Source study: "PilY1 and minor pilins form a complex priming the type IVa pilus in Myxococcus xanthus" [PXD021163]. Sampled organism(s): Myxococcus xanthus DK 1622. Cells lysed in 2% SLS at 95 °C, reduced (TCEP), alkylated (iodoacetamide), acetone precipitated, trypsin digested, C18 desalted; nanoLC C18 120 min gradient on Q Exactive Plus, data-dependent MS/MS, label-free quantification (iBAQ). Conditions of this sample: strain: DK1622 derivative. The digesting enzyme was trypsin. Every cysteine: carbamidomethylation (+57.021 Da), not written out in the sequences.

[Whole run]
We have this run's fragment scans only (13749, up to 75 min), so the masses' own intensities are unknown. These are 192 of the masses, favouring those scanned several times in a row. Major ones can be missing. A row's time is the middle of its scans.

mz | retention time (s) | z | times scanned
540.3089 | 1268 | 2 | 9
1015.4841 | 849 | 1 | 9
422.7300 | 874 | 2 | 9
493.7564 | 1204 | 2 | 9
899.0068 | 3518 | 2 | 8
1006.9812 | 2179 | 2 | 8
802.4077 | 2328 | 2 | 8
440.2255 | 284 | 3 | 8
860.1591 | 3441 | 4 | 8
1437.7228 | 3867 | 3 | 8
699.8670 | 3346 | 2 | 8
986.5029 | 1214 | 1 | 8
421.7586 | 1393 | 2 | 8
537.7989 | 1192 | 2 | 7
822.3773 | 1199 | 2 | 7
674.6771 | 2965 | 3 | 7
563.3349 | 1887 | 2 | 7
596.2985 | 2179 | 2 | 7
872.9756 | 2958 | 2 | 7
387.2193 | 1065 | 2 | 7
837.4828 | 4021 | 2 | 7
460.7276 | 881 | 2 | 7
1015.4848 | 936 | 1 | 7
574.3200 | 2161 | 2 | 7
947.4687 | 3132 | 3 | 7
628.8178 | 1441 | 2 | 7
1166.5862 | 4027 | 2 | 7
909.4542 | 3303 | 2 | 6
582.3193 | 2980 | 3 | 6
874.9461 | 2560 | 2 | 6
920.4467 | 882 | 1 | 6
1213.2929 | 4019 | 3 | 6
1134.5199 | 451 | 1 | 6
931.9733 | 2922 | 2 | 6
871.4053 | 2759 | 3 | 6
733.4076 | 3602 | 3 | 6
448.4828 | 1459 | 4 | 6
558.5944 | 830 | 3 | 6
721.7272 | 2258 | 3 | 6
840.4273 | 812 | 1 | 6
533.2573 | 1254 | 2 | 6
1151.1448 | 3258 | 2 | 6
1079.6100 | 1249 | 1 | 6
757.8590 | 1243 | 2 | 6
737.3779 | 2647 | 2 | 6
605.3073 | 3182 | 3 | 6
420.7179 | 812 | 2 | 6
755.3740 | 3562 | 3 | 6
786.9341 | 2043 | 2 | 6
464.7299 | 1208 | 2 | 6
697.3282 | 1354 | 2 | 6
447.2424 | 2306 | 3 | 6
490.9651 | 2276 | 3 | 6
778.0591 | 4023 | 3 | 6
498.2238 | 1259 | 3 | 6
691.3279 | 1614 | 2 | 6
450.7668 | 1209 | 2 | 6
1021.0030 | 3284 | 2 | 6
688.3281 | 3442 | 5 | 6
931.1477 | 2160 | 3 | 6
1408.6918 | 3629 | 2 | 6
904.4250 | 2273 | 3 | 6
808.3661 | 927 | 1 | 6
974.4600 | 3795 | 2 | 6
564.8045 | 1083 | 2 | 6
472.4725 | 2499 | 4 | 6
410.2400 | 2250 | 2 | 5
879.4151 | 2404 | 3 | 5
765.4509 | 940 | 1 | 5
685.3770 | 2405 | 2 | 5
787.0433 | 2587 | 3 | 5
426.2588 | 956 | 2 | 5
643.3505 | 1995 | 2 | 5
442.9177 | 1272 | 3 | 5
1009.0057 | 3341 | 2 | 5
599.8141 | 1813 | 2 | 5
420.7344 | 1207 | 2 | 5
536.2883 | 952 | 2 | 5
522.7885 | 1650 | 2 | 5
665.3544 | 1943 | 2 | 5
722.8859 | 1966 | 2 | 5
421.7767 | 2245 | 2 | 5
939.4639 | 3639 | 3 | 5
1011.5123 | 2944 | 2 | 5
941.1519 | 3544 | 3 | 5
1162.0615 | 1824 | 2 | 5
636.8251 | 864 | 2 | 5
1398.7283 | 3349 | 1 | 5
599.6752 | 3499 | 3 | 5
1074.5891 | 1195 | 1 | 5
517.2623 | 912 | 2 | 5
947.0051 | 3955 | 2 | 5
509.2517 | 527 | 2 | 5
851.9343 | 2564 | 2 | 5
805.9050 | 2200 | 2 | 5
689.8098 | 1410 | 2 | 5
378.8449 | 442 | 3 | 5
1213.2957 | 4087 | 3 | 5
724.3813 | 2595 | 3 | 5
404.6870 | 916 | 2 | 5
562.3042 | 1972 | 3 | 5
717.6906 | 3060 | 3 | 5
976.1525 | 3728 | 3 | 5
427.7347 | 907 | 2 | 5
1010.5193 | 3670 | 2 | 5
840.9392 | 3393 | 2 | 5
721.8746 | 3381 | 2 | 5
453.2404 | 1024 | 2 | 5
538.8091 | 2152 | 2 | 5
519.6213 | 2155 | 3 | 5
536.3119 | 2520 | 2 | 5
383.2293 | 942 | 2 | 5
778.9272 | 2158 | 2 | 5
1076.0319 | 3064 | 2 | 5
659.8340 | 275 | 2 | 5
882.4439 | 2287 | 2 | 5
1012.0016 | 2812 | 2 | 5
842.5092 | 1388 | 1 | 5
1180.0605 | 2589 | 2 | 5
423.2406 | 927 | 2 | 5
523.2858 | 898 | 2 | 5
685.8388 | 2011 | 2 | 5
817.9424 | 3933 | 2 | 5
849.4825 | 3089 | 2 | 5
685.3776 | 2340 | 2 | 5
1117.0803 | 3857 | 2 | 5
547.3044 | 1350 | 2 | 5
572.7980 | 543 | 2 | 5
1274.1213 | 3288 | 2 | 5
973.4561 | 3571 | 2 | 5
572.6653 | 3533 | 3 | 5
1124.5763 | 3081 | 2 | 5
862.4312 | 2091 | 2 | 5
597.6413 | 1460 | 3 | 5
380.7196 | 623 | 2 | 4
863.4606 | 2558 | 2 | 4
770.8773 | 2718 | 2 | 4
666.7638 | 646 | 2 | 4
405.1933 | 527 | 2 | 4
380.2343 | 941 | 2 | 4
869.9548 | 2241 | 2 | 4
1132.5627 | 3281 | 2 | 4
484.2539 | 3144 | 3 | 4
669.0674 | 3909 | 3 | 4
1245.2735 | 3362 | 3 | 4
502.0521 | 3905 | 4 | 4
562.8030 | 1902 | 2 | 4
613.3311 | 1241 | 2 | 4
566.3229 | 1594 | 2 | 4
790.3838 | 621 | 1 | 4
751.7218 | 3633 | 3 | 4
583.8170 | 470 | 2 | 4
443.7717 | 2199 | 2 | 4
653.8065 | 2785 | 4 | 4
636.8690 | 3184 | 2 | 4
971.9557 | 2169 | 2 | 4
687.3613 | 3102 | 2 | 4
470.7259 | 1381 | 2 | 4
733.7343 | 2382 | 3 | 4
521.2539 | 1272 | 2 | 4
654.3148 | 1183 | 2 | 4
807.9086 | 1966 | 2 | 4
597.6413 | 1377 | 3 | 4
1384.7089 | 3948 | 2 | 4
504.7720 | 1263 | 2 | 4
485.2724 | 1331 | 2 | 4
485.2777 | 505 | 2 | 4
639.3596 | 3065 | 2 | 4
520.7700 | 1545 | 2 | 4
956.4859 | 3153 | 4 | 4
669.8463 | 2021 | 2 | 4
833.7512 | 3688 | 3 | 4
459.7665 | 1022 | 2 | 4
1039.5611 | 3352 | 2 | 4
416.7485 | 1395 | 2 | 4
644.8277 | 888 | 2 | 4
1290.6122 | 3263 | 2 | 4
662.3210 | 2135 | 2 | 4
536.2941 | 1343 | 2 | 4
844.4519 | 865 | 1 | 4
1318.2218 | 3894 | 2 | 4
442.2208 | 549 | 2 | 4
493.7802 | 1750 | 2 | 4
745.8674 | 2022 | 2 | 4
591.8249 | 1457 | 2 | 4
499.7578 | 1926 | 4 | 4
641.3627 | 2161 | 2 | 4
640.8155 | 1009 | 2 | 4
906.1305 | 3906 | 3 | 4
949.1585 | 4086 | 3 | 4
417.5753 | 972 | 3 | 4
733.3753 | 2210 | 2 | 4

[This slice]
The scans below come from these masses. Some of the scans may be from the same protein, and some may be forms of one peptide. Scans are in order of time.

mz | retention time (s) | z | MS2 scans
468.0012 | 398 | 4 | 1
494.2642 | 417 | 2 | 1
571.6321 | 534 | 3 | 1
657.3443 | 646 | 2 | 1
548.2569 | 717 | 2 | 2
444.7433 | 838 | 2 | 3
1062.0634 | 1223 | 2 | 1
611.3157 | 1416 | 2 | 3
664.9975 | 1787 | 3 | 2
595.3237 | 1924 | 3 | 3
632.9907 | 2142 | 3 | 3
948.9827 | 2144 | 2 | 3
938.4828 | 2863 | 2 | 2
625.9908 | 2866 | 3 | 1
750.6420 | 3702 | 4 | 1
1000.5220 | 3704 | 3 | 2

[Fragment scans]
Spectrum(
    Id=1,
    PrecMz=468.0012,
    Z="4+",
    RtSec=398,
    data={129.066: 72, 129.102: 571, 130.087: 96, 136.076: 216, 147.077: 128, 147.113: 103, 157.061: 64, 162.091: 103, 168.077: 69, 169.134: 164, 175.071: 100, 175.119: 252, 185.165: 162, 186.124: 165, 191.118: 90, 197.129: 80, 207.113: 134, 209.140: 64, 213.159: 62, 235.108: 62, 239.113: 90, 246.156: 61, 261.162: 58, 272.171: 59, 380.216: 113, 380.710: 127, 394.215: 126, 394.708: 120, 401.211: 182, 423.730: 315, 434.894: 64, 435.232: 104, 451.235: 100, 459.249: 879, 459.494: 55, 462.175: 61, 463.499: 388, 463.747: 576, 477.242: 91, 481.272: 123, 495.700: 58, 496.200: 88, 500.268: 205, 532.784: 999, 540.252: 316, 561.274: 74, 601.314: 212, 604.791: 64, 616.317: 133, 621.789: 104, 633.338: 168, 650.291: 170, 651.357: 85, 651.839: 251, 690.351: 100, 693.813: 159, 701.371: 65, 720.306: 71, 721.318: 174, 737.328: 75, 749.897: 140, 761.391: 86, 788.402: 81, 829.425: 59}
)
Labelled peaks: 175.119 (y1 +R), 633.338 (y5), 423.730 (y8^2 +GGV), 459.249 (y9^2 +A), 532.784 (y10^2 +F), 601.314 (y11^2 +H), 401.211 (y11^3), 651.839 (y12^2 +T), 434.894 (y12^3), 701.371 (y13^2 +V), 749.897 (y14^2 +P), 500.268 (y14^3), 616.317 (y5-17), 829.425 (y8-17), 168.077 (b2-18), 451.235 (b5-17), 788.402 (b8-17), 394.215 (b8-18^2), 394.708 (b8-17^2), 463.499 (p-18^4), 463.747 (p-17^4), 129.066 (internal AG), 169.134 (internal PV-28), 186.124 (internal GK), 197.129 (internal PV), 239.113 (internal TH), 435.232 (internal PVTH)
Best candidate: QGGKPVTHFAGGVSNTRR
Estimated probability: 0.99
Source protein: PEGA domain-containing protein (MXAN_5743, Q1D0E3)

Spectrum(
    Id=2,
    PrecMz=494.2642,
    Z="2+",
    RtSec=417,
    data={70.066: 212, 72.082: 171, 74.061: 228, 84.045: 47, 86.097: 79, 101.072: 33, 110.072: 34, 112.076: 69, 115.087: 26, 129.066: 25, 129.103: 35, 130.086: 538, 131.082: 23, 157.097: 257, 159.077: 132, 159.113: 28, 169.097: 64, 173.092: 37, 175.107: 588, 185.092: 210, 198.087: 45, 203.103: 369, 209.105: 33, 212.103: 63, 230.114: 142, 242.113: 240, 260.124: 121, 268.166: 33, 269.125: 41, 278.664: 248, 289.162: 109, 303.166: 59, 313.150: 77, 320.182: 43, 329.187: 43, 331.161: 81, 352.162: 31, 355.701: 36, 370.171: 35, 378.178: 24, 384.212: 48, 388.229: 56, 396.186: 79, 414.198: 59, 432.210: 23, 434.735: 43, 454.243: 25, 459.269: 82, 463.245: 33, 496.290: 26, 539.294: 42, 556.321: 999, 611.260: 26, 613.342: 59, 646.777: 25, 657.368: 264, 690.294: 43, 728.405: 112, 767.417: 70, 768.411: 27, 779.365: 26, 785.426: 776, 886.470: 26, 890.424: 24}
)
Labelled peaks: 289.162 (y3 +GGR), 388.229 (y4 +V), 459.269 (y5 +A), 556.321 (y6 +P), 278.664 (y6^2), 657.368 (y7 +T), 329.187 (y7^2), 728.405 (y8 +A), 785.426 (y9 +G), 886.470 (y10 +T), 203.103 (b2 +TT), 260.124 (b3 +G), 331.161 (b4 +A), 432.210 (b5 +T), 539.294 (y6-17), 320.182 (y7-18^2), 355.701 (y8-18^2), 767.417 (y9-18), 384.212 (y9-18^2), 434.735 (y10-18^2), 185.092 (b2-18), 242.113 (b3-18), 313.150 (b4-18), 414.198 (b5-18), 74.061 (a1), 175.107 (a2), 303.166 (a4), 101.072 (internal GA-28), 129.066 (internal GA), 129.103 (internal VG-28), 131.082 (internal TG-28), 157.097 (internal VG), 159.077 (internal TG), 169.097 (internal PA), 173.092 (internal AT), 212.103 (internal TGA-18), 230.114 (internal TGA), 268.166 (internal PAV), 70.066 (P immonium), 72.082 (V immonium)
Best candidate: TTGATPAVGGR
Estimated probability: 0.99
Source protein: Serine/threonine protein kinase (MXAN_5696, Q1D0I9)

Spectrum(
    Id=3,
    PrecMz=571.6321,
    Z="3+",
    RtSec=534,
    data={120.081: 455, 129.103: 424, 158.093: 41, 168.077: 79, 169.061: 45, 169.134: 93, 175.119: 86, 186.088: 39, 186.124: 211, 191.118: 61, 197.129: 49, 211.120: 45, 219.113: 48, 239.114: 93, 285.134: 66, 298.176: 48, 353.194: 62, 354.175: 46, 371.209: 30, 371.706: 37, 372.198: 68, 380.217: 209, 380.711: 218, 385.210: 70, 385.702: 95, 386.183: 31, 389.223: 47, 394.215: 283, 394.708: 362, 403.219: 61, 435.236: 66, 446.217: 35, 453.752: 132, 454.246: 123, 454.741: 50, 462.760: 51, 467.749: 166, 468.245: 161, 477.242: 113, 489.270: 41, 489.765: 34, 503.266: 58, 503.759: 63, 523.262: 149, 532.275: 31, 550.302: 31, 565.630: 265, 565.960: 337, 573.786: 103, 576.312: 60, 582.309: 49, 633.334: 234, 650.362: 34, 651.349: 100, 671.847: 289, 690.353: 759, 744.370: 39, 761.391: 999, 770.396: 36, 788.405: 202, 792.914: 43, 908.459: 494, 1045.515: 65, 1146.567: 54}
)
Relative to scan 1, the neutral mass is about 156.10 Da lighter. Shared peaks include scan 1's y1. Shifted by that mass, divided by the ion's charge: that scan's y5 to 477.242 (y4 here), y11^2 to 523.262 (y10^2 here), y12^2 to 573.786 (y11^2 here), y14^2 to 671.847 (y13^2 here).
Labelled peaks: 175.119 (y1 +R), 477.242 (y4 +SNT), 576.312 (y5 +V), 633.334 (y6 +G), 690.353 (y7 +G), 761.391 (y8 +A), 908.459 (y9 +F), 1045.515 (y10 +H), 523.262 (y10^2), 1146.567 (y11 +T), 573.786 (y11^2), 671.847 (y13^2 +PV), 792.914 (y16^2 +GGK), 186.088 (b2 +QG), 371.209 (b4 +GK), 403.219 (b8^2), 372.198 (y3-18), 744.370 (y8-17), 446.217 (y9-17^2), 168.077 (b2-18), 169.061 (b2-17), 353.194 (b4-18), 354.175 (b4-17), 550.302 (b6-17), 650.362 (b7-18), 651.349 (b7-17), 788.405 (b8-17), 394.215 (b8-18^2), 394.708 (b8-17^2), 467.749 (b9-18^2), 468.245 (b9-17^2), 503.266 (b10-18^2), 503.759 (b10-17^2), 532.275 (b11-17^2), 158.093 (a2), 565.630 (p-18^3), 565.960 (p-17^3), 169.134 (internal PV-28), 186.124 (internal GK), 191.118 (internal FA-28), 197.129 (internal PV), 211.120 (internal TH-28), 219.113 (internal FA), 239.114 (internal TH), 285.134 (internal HF), 298.176 (internal PVT), 386.183 (internal THF), 435.236 (internal PVTH), 120.081 (F immonium)
Best candidate: QGGKPVTHFAGGVSNTR
Estimated probability: 0.99
Source protein: PEGA domain-containing protein (MXAN_5743, Q1D0E3)

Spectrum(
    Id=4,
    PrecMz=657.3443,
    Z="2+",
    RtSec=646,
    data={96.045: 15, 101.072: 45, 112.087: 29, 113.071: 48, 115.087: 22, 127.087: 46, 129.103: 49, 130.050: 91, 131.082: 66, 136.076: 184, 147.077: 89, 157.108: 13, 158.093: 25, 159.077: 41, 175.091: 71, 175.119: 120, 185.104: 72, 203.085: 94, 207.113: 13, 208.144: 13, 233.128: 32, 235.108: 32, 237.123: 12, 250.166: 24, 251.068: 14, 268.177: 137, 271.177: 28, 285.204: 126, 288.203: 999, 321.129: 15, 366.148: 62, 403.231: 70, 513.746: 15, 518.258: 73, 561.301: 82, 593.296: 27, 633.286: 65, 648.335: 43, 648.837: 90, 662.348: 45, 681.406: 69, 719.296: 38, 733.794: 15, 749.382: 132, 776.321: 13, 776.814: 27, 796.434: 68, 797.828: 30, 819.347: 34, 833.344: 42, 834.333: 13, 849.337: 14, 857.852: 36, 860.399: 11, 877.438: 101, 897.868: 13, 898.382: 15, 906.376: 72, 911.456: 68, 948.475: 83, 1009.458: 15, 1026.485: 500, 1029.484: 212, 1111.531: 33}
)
Labelled peaks: 175.119 (y1 +R), 288.203 (y2 +L), 403.231 (y3 +D), 518.258 (y4 +D), 633.286 (y5 +D), 1029.484 (y9), 593.296 (y10^2 +R), 285.204 (b2 +KR), 681.406 (b6), 796.434 (b7 +D), 911.456 (b8 +D), 1026.485 (b9 +D), 513.746 (b9^2), 157.108 (y1-18), 158.093 (y1-17), 271.177 (y2-17), 366.148 (y6-17^2), 268.177 (b2-17), 1009.458 (b9-17), 648.335 (p-18^2), 648.837 (p-17^2), 112.087 (R-17 immonium)
Best candidate: KRPALDDDDLR
Estimated probability: 0.99
Source protein: PEGA domain-containing protein (MXAN_5743, Q1D0E3)

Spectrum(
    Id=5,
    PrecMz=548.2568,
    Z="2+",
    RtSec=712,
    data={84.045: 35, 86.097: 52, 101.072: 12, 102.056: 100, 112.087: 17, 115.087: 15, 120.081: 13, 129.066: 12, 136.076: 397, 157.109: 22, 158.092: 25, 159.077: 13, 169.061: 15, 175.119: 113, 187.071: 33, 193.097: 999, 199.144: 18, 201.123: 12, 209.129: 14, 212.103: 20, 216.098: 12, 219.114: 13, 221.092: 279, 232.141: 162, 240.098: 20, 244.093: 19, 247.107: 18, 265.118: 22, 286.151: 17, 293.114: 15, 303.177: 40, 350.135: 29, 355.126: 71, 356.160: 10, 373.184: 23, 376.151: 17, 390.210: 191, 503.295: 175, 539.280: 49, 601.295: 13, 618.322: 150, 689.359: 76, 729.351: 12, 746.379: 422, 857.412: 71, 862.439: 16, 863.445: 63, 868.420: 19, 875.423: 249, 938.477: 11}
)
Labelled peaks: 175.119 (y1 +R), 303.177 (y2 +Q), 390.210 (y3 +S), 503.295 (y4 +L), 618.322 (y5 +D), 689.359 (y6 +A), 746.379 (y7 +G), 875.423 (y8 +E), 221.092 (b2 +GY), 350.135 (b3 +E), 157.109 (y1-18), 158.092 (y1-17), 286.151 (y2-17), 373.184 (y3-17), 601.295 (y5-17), 729.351 (y7-17), 857.412 (y8-18), 193.097 (a2), 129.066 (internal GA), 159.077 (internal EG-28), 169.061 (internal EG-18), 187.071 (internal EG), 201.123 (internal LS), 216.098 (internal SQ), 244.093 (internal GAD), 265.118 (internal YE-28), 293.114 (internal YE), 84.045 (E-18 immonium), 86.097 (L/I immonium), 101.072 (Q immonium), 102.056 (E immonium), 112.087 (R-17 immonium), 136.076 (Y immonium)
Best candidate: GYEGADLSQR
Estimated probability: 0.99
Source protein: PEGA domain-containing protein (MXAN_5743, Q1D0E3)

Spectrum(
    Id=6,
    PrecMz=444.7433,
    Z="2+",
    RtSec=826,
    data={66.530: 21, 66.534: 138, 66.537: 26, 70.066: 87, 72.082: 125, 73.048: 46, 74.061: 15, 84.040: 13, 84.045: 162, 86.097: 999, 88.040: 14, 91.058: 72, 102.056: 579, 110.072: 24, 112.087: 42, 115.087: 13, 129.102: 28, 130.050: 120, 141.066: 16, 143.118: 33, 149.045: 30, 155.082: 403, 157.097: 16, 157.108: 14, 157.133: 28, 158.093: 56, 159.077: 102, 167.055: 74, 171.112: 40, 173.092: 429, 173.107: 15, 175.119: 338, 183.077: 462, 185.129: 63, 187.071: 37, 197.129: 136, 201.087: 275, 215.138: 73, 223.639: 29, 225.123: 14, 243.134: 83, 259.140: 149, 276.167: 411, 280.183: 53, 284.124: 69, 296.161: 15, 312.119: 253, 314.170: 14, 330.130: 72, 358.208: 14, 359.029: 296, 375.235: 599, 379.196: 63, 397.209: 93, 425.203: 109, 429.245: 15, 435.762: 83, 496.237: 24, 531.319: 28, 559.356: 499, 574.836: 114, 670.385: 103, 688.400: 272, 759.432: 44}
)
Labelled peaks: 175.119 (y1 +R), 276.167 (y2 +T), 375.235 (y3 +V), 223.639 (y4^2 +A), 559.356 (y5 +L), 280.183 (y5^2), 688.400 (y6 +E), 759.432 (y7 +A), 201.087 (b2 +EA), 330.130 (b3 +E), 157.108 (y1-18), 158.093 (y1-17), 259.140 (y2-17), 358.208 (y3-17), 429.245 (y4-17), 670.385 (y6-18), 183.077 (b2-18), 312.119 (b3-18), 425.203 (b4-18), 496.237 (b5-18), 102.056 (a1), 173.092 (a2), 143.118 (internal AV-28), 157.133 (internal LA-28), 171.112 (internal AV), 185.129 (internal LA), 215.138 (internal EL-28), 225.123 (internal EL-18), 243.134 (internal EL), 296.161 (internal AEL-18), 314.170 (internal AEL), 72.082 (V immonium), 74.061 (T immonium), 84.045 (E-18 immonium), 86.097 (L/I immonium), 112.087 (R-17 immonium)
Best candidate: EAELAVTR
Estimated probability: 0.99
Source protein: PEGA domain-containing protein (MXAN_5743, Q1D0E3)

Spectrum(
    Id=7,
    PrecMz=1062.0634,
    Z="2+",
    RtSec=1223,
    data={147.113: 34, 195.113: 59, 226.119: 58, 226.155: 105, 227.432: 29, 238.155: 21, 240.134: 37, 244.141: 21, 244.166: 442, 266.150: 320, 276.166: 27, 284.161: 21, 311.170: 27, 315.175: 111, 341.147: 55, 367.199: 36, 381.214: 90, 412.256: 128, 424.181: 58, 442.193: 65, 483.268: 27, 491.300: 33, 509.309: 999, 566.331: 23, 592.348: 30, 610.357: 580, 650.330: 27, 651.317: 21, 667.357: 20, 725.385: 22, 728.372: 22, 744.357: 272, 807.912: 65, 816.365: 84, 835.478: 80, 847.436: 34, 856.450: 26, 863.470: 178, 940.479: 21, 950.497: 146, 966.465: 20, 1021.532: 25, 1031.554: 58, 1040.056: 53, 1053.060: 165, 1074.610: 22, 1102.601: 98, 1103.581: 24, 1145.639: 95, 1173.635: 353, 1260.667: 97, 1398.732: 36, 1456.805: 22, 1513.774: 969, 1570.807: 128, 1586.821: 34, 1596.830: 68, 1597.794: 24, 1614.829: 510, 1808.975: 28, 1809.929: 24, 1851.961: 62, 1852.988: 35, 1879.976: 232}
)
Labelled peaks: 147.113 (y1 +K), 244.166 (y2 +P), 412.256 (y4 +PA), 509.309 (y5 +P), 610.357 (y6 +T), 725.385 (y7 +D), 950.497 (y9 +PQ), 1021.532 (y10 +A), 1260.667 (y13 +PAA), 1456.805 (y15 +PV), 1808.975 (y19), 315.175 (b3 +ASR), 483.268 (b5 +PA), 667.357 (b7 +PS), 863.470 (b9 +PV), 1031.554 (b11 +PA), 1102.601 (b12 +A), 1173.635 (b13 +A), 1398.732 (b15 +PQ), 1513.774 (b16 +D), 1614.829 (b17 +T), 807.912 (b17^2), 856.450 (b18^2 +P), 1879.976 (b20 +PA), 940.479 (b20^2), 226.155 (y2-18), 592.348 (y6-18), 650.330 (b7-17), 1596.830 (b17-18), 1597.794 (b17-17), 847.436 (b18-18^2), 835.478 (a9), 1074.610 (a12), 1145.639 (a13), 1586.821 (a17), 1053.060 (p-18^2), 195.113 (internal PP), 226.119 (internal PQ), 240.134 (internal PAA), 244.141 (internal SR), 266.150 (internal PAP), 284.161 (internal SPV), 311.170 (internal PAAA), 341.147 (internal PQD), 367.199 (internal TPPA), 381.214 (internal PSPV), 442.193 (internal PQDT)
Best candidate: ASRPAPSPVPAAAPQDTPPAPK
Estimated probability: 0.99
Source protein: PEGA domain-containing protein (MXAN_5743, Q1D0E3)

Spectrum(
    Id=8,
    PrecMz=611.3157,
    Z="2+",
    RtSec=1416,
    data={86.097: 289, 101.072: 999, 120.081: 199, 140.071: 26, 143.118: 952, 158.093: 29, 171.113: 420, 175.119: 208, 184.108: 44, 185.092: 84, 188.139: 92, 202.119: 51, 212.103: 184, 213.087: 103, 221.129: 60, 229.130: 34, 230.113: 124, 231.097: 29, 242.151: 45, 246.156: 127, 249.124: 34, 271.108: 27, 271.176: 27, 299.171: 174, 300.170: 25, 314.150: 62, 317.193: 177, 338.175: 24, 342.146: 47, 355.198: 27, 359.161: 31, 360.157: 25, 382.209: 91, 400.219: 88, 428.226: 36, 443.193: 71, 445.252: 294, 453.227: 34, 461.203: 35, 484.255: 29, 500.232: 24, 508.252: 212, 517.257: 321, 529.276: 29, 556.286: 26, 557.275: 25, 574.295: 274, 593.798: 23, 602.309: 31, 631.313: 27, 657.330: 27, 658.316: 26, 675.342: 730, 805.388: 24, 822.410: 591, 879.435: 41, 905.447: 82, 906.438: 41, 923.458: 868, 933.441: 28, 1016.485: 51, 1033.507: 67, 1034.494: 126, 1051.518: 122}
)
Labelled peaks: 175.119 (y1 +R), 246.156 (y2 +A), 317.193 (y3 +A), 445.252 (y4 +Q), 574.295 (y5 +E), 675.342 (y6 +T), 338.175 (y6^2), 822.410 (y7 +F), 923.458 (y8 +T), 1051.518 (y9 +Q), 171.113 (b2 +GL), 299.171 (b3 +Q), 400.219 (b4 +T), 158.093 (y1-17), 229.130 (y2-17), 300.170 (y3-17), 428.226 (y4-17), 556.286 (y5-18), 657.330 (y6-18), 658.316 (y6-17), 805.388 (y7-17), 906.438 (y8-17), 453.227 (y8-18^2), 1033.507 (y9-18), 1034.494 (y9-17), 517.257 (y9-18^2), 382.209 (b4-18), 529.276 (b5-18), 631.313 (b6-17), 143.118 (a2), 271.176 (a3), 602.309 (p-18^2), 202.119 (internal QT-28), 212.103 (internal QT-18), 213.087 (internal TE-18), 221.129 (internal TF-28), 230.113 (internal QT), 231.097 (internal TE), 242.151 (internal LQ), 249.124 (internal TF), 86.097 (L/I immonium), 101.072 (Q immonium), 120.081 (F immonium)
Best candidate: GLQTFTEQAAR
Estimated probability: 0.99
Source protein: PEGA domain-containing protein (MXAN_5743, Q1D0E3)

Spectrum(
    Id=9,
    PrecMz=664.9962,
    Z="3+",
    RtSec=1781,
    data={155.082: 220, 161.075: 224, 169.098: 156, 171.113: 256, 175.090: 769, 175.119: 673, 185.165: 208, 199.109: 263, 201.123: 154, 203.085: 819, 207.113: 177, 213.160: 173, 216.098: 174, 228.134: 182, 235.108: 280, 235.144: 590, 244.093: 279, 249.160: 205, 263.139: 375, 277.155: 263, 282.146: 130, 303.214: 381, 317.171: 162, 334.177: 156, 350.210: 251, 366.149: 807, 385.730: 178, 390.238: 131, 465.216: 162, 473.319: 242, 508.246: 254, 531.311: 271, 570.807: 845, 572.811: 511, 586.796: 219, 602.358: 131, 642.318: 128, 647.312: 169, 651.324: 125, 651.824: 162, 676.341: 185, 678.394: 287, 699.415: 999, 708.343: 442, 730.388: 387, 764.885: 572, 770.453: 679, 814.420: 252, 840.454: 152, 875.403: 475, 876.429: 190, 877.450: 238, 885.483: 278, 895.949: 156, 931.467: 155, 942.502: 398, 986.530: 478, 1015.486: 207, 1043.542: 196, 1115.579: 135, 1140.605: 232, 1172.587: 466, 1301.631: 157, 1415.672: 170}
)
Labelled peaks: 175.119 (y1 +R), 303.214 (y2 +K), 473.319 (y4 +GL), 602.358 (y5 +E), 699.415 (y6 +P), 350.210 (y6^2), 770.453 (y7 +A), 385.730 (y7^2), 885.483 (y8 +D), 986.530 (y9 +T), 1115.579 (y10 +E), 1172.587 (y11 +G), 586.796 (y11^2), 1301.631 (y12 +E), 651.324 (y12^2), 1415.672 (y13 +N), 708.343 (y13^2), 764.885 (y14^2 +L), 814.420 (y15^2 +V), 895.949 (y16^2 +Y), 931.467 (y17^2 +A), 203.085 (b2 +MA), 366.149 (b3 +Y), 465.216 (b4 +V), 642.318 (y12-18^2), 175.090 (a2), 169.098 (internal AP), 171.113 (internal GL), 185.165 (internal VL-28), 207.113 (internal AY-28), 213.160 (internal VL), 216.098 (internal NE-28), 228.134 (internal LN), 235.108 (internal AY), 235.144 (internal YV-28), 244.093 (internal NE), 263.139 (internal YV), 334.177 (internal AYV), 651.824 (y12^2 isotope)
Best candidate: MAYVLNEGETDAPEGLKR
Estimated probability: 0.99
Source protein: Lipoprotein (MXAN_4984, Q1D2I3)

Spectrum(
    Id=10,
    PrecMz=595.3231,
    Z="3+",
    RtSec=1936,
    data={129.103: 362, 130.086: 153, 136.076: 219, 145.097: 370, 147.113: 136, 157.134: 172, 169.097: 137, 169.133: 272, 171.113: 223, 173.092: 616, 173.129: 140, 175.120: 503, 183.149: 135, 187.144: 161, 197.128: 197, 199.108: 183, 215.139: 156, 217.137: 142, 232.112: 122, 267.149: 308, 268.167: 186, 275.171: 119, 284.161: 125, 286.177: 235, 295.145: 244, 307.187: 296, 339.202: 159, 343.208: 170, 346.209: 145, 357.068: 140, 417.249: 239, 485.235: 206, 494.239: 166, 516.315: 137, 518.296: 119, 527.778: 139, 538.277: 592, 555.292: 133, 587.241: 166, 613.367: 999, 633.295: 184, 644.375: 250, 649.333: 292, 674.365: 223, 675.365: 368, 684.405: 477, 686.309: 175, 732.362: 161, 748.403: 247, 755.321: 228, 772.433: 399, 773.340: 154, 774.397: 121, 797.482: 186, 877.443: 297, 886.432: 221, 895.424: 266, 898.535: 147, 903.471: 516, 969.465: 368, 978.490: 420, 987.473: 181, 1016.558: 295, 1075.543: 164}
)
Labelled peaks: 147.113 (y1 +K), 275.171 (y2 +Q), 346.209 (y3 +A), 417.249 (y4 +A), 516.315 (y5 +V), 613.367 (y6 +P), 307.187 (y6^2), 684.405 (y7 +A), 797.482 (y8 +L), 898.535 (y9 +T), 587.241 (b5), 686.309 (b6 +V), 773.340 (b7 +S), 886.432 (b8 +L), 987.473 (b9 +T), 494.239 (b9^2), 129.103 (y1-18), 130.086 (y1-17), 755.321 (b7-18), 969.465 (b9-18), 485.235 (b9-18^2), 675.365 (b13-18^2), 268.167 (internal APV), 286.177 (internal TLA), 339.202 (internal APVA)
Best candidate: ERDGEVSLTLAPVAAQK
Estimated probability: 0.99
Source protein: PEGA domain-containing protein (MXAN_5743, Q1D0E3)
Likely also present: IPTEVMLTER (2+), giving 175.120 (y1), 518.296 (y4), 649.333 (y5), 748.403 (y6), 877.443 (y7), 978.490 (y8), 1075.543 (y9)

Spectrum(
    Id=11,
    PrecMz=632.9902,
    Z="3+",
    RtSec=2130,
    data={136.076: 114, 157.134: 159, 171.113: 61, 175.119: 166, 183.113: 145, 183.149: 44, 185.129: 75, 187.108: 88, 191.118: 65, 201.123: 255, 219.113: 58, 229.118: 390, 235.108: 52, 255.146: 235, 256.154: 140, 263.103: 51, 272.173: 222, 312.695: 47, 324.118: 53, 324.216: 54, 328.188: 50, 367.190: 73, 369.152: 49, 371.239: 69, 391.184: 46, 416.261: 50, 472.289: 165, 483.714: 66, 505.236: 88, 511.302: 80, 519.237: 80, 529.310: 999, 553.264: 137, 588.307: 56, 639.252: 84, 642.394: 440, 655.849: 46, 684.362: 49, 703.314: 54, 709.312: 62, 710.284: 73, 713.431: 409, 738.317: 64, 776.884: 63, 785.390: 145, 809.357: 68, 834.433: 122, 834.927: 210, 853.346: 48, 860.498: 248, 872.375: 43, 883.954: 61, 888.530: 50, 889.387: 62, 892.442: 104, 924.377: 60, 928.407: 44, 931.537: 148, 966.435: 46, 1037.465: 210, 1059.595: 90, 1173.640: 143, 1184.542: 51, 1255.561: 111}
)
Labelled peaks: 175.119 (y1 +R), 272.173 (y2 +P), 371.239 (y3 +V), 472.289 (y4 +T), 529.310 (y5 +G), 642.394 (y6 +L), 713.431 (y7 +A), 860.498 (y8 +F), 931.537 (y9 +A), 1059.595 (y10 +Q), 1173.640 (y11 +N), 655.849 (y12^2 +H), 684.362 (y13^2 +G), 785.390 (y15^2 +SD), 834.927 (y16^2 +V), 892.442 (y17^2 +D), 229.118 (b2 +LD), 328.188 (b3 +V), 966.435 (b9), 483.714 (b9^2), 1037.465 (b10 +A), 519.237 (b10^2), 1184.542 (b11 +F), 1255.561 (b12 +A), 255.146 (y2-17), 511.302 (y5-18), 256.154 (y5-18^2), 312.695 (y6-18^2), 776.884 (y15-17^2), 201.123 (a2), 157.134 (internal AL-28), 171.113 (internal LG), 185.129 (internal AL), 187.108 (internal VS), 191.118 (internal AF-28), 219.113 (internal AF)
Best candidate: LDVSDGHNQAFALGTVPR
Estimated probability: 0.99
Source protein: PEGA domain-containing protein (MXAN_5743, Q1D0E3)

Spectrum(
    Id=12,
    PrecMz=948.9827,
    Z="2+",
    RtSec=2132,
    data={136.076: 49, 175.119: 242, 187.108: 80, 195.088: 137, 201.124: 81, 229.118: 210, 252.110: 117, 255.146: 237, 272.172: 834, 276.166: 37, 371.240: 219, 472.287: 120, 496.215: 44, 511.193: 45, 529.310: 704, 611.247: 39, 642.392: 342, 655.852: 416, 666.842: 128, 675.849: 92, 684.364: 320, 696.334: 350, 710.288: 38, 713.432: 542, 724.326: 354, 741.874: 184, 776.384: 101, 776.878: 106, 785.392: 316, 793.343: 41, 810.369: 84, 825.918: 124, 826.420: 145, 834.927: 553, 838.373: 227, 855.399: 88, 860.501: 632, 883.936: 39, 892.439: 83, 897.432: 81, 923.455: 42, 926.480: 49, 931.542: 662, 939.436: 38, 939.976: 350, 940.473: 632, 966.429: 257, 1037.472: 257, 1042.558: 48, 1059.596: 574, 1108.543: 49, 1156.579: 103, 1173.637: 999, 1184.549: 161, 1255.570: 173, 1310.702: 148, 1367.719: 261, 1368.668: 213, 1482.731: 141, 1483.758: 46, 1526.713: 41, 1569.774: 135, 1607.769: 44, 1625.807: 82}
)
The same neutral mass as scan 11, at another charge and at about the same time. Shared peaks include scan 11's y9, y10, y11, y12^2, y13^2, y15^2, y16^2 and y17^2.
Labelled peaks: 175.119 (y1 +R), 272.172 (y2 +P), 371.240 (y3 +V), 472.287 (y4 +T), 529.310 (y5 +G), 642.392 (y6 +L), 713.432 (y7 +A), 860.501 (y8 +F), 931.542 (y9 +A), 1059.596 (y10 +Q), 1173.637 (y11 +N), 1310.702 (y12 +H), 655.852 (y12^2), 1367.719 (y13 +G), 684.364 (y13^2), 741.874 (y14^2 +D), 1569.774 (y15 +S), 785.392 (y15^2), 834.927 (y16^2 +V), 892.439 (y17^2 +D), 229.118 (b2 +LD), 724.326 (b7), 838.373 (b8 +N), 966.429 (b9 +Q), 1037.472 (b10 +A), 1255.570 (b12 +FA), 1526.713 (b15 +LGT), 1625.807 (b16 +V), 255.146 (y2-17), 1042.558 (y10-17), 675.849 (y13-17^2), 776.384 (y15-18^2), 776.878 (y15-17^2), 825.918 (y16-18^2), 826.420 (y16-17^2), 1607.769 (b16-18), 201.124 (a2), 696.334 (a7), 810.369 (a8), 939.976 (p-18^2), 940.473 (p-17^2), 187.108 (internal VS), 195.088 (internal GH), 252.110 (internal HN)
Best candidate: LDVSDGHNQAFALGTVPR
Estimated probability: 0.99
Source protein: PEGA domain-containing protein (MXAN_5743, Q1D0E3)

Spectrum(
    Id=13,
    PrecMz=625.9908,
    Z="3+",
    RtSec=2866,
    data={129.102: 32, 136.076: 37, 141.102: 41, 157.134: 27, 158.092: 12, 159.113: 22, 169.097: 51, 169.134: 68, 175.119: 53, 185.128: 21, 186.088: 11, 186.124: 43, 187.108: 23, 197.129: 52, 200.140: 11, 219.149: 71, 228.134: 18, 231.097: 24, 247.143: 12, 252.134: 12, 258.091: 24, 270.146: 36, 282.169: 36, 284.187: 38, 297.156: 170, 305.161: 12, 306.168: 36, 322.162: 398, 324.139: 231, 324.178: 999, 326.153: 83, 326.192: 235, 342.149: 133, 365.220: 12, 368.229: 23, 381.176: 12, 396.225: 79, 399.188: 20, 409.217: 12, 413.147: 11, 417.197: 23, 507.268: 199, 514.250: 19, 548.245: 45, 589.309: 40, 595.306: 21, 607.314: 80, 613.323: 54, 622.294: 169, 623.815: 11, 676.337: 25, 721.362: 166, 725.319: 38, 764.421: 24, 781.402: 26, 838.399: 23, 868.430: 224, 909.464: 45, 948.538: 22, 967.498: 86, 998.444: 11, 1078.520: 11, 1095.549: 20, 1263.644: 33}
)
Labelled peaks: 175.119 (y1 +R), 507.268 (y4 +GQF), 622.294 (y5 +D), 721.362 (y6 +V), 868.430 (y7 +F), 967.498 (y8 +V), 1095.549 (y9 +Q), 1263.644 (y11 +PA), 187.108 (b2 +VS), 417.197 (b4 +TE), 514.250 (b5 +P), 613.323 (b6 +V), 781.402 (b8 +PA), 909.464 (b9 +Q), 158.092 (y1-17), 305.161 (y2-17), 1078.520 (y9-17), 623.815 (y11-17^2), 169.097 (b2-18), 270.146 (b3-18), 399.188 (b4-18), 595.306 (b6-18), 159.113 (a2), 297.156 (internal PAQ), 365.220 (internal PVPA), 396.225 (internal VPAQ)
Best candidate: VSTEPVPAQVFVDGQFR
Estimated probability: 0.99
Source protein: PEGA domain-containing protein (MXAN_5743, Q1D0E3)

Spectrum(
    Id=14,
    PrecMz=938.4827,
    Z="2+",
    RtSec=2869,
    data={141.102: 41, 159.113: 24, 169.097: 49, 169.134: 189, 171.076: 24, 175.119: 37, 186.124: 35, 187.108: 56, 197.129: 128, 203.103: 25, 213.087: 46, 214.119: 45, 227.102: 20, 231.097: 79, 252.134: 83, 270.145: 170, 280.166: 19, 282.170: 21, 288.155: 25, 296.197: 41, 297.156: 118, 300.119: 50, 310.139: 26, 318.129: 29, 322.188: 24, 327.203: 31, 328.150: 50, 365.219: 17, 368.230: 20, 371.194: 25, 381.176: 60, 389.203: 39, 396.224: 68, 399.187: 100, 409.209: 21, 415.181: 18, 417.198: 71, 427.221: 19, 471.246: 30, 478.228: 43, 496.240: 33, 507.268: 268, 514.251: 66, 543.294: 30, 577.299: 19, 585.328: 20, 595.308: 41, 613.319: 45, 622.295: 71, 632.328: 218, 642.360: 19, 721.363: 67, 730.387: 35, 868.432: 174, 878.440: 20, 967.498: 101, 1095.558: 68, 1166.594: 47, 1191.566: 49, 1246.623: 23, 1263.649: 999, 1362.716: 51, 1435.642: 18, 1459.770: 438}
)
Same neutral mass as scan 13, at another charge and at about the same time. The peaks in common include that scan's y1, y4, y5, y6, y7, y8, y9 and y11.
Labelled peaks: 175.119 (y1 +R), 322.188 (y2 +F), 507.268 (y4 +GQ), 622.295 (y5 +D), 721.363 (y6 +V), 868.432 (y7 +F), 967.498 (y8 +V), 1095.558 (y9 +Q), 1166.594 (y10 +A), 1263.649 (y11 +P), 632.328 (y11^2), 1362.716 (y12 +V), 1459.770 (y13 +P), 730.387 (y13^2), 187.108 (b2 +VS), 288.155 (b3 +T), 417.198 (b4 +E), 514.251 (b5 +P), 613.319 (b6 +V), 1246.623 (y11-17), 169.097 (b2-18), 270.145 (b3-18), 399.187 (b4-18), 496.240 (b5-18), 595.308 (b6-18), 159.113 (a2), 389.203 (a4), 585.328 (a6), 169.134 (internal PV-28), 197.129 (internal PV), 203.103 (internal TE-28), 213.087 (internal TE-18), 227.102 (internal EP), 231.097 (internal TE), 297.156 (internal PAQ), 300.119 (internal STE-18), 310.139 (internal TEP-18), 318.129 (internal STE), 328.150 (internal TEP), 365.219 (internal PVPA), 396.224 (internal VPAQ), 415.181 (internal STEP), 427.221 (internal TEPV), 543.294 (internal PAQVF), 642.360 (internal PAQVFV)
Best candidate: VSTEPVPAQVFVDGQFR
Estimated probability: 0.99
Source protein: PEGA domain-containing protein (MXAN_5743, Q1D0E3)

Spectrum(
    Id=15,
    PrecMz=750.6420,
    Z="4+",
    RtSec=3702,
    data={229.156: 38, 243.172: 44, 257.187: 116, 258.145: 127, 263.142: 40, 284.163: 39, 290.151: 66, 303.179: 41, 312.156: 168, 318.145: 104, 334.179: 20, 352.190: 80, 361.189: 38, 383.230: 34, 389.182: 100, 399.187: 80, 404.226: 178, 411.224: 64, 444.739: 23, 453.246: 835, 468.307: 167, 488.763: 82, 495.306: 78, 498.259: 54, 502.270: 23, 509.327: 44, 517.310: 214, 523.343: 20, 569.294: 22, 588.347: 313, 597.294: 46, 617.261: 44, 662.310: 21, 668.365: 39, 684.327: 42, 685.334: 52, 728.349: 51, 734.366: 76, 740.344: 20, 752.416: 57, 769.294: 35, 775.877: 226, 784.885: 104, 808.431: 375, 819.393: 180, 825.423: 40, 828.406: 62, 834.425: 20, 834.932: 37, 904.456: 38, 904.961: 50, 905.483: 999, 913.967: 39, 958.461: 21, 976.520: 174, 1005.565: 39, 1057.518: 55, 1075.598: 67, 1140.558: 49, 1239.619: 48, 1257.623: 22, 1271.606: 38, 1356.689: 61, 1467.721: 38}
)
Labelled peaks: 303.179 (y2 +QR), 404.226 (y3 +T), 517.310 (y4 +L), 588.347 (y5 +A), 808.431 (y7 +GY), 905.483 (y8 +P), 453.246 (y8^2), 976.520 (y9 +A), 488.763 (y9^2), 1075.598 (y10 +V), 258.145 (b3 +GIS), 569.294 (b6 +PVD), 668.365 (b7 +V), 444.739 (y8-17^2), 904.456 (b18-18^2), 284.163 (internal SPV), 312.156 (internal PVD), 318.145 (internal PGY), 389.182 (internal APGY), 399.187 (internal SPVD), 411.224 (internal PVDV), 502.270 (internal PGYAL), 904.961 (b18-18^2 isotope)
Best candidate: GISPVDVADLTAADHYVTVVAPGYALTQR
Estimated probability: 0.90
Source protein: PEGA domain-containing protein (MXAN_5743, Q1D0E3)

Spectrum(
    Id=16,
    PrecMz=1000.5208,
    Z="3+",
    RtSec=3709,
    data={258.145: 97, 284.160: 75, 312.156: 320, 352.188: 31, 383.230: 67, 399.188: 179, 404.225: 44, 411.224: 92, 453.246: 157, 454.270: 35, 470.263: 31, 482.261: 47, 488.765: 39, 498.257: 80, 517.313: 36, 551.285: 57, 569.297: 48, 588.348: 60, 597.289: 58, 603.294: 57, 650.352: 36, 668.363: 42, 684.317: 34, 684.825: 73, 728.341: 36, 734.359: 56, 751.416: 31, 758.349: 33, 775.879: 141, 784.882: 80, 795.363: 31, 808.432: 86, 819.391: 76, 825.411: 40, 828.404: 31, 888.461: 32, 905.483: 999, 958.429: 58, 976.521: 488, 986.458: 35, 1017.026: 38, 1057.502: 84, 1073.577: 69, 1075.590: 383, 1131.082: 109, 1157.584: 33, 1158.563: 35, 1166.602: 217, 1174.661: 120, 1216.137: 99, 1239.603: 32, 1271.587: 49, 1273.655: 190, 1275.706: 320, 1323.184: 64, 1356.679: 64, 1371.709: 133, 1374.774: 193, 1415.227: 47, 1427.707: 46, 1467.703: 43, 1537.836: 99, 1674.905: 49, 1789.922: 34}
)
Same neutral mass as scan 15, at another charge and at about the same time. The peaks in common include scan 15's y4, y5, y7, y8, y8^2, y9, y9^2 and y10.
Labelled peaks: 404.225 (y3 +TQR), 517.313 (y4 +L), 588.348 (y5 +A), 751.416 (y6 +Y), 808.432 (y7 +G), 905.483 (y8 +P), 453.246 (y8^2), 976.521 (y9 +A), 488.765 (y9^2), 1075.590 (y10 +V), 1174.661 (y11 +V), 1275.706 (y12 +T), 1374.774 (y13 +V), 1537.836 (y14 +Y), 1674.905 (y15 +H), 1789.922 (y16 +D), 1017.026 (y19^2 +TAA), 1073.577 (y20^2 +L), 1131.082 (y21^2 +D), 1166.602 (y22^2 +A), 1216.137 (y23^2 +V), 1273.655 (y24^2 +D), 1323.184 (y25^2 +V), 1371.709 (y26^2 +P), 1415.227 (y27^2 +S), 258.145 (b3 +GIS), 454.270 (b5 +PV), 569.297 (b6 +D), 668.363 (b7 +V), 888.461 (y8-17), 551.285 (b6-18), 650.352 (b7-18), 284.160 (internal SPV), 312.156 (internal PVD), 399.188 (internal SPVD), 411.224 (internal PVDV), 482.261 (internal PVDVA), 597.289 (internal PVDVAD)
Best candidate: GISPVDVADLTAADHYVTVVAPGYALTQR
Estimated probability: 0.99
Source protein: PEGA domain-containing protein (MXAN_5743, Q1D0E3)

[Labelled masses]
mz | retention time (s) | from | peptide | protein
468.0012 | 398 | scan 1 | QGGKPVTHFAGGVSNTRR | PEGA domain-containing protein (Q1D0E3)
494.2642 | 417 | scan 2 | TTGATPAVGGR | Serine/threonine protein kinase (Q1D0I9)
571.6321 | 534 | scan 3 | QGGKPVTHFAGGVSNTR | PEGA domain-containing protein (Q1D0E3)
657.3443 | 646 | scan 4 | KRPALDDDDLR | PEGA domain-containing protein (Q1D0E3)
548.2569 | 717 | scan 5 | GYEGADLSQR | PEGA domain-containing protein (Q1D0E3)
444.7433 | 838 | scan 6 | EAELAVTR | PEGA domain-containing protein (Q1D0E3)
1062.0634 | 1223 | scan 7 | ASRPAPSPVPAAAPQDTPPAPK | PEGA domain-containing protein (Q1D0E3)
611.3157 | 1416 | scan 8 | GLQTFTEQAAR | PEGA domain-containing protein (Q1D0E3)
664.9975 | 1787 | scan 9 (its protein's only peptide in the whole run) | MAYVLNEGETDAPEGLKR | Lipoprotein (Q1D2I3) (rests on one peptide)
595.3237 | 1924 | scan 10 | ERDGEVSLTLAPVAAQK | PEGA domain-containing protein (Q1D0E3)
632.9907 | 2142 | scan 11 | LDVSDGHNQAFALGTVPR | PEGA domain-containing protein (Q1D0E3)
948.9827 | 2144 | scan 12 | LDVSDGHNQAFALGTVPR | PEGA domain-containing protein (Q1D0E3)
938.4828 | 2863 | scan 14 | VSTEPVPAQVFVDGQFR | PEGA domain-containing protein (Q1D0E3)
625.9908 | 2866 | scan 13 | VSTEPVPAQVFVDGQFR | PEGA domain-containing protein (Q1D0E3)
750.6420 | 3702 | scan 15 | GISPVDVADLTAADHYVTVVAPGYALTQR | PEGA domain-containing protein (Q1D0E3)
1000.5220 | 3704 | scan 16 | GISPVDVADLTAADHYVTVVAPGYALTQR | PEGA domain-containing protein (Q1D0E3)

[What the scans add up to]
- Scans 1, 3, 4, 5, 6, 7, 8, 10, 11, 12, 13, 14, 15 and 16: 11 peptides of PEGA domain-containing protein (MXAN_5743, Q1D0E3). These scans cover residues 76-83, 140-149, 219-264, 266-293, 337-354, 377-394, 482-503 and 596-606 of its 608 residues.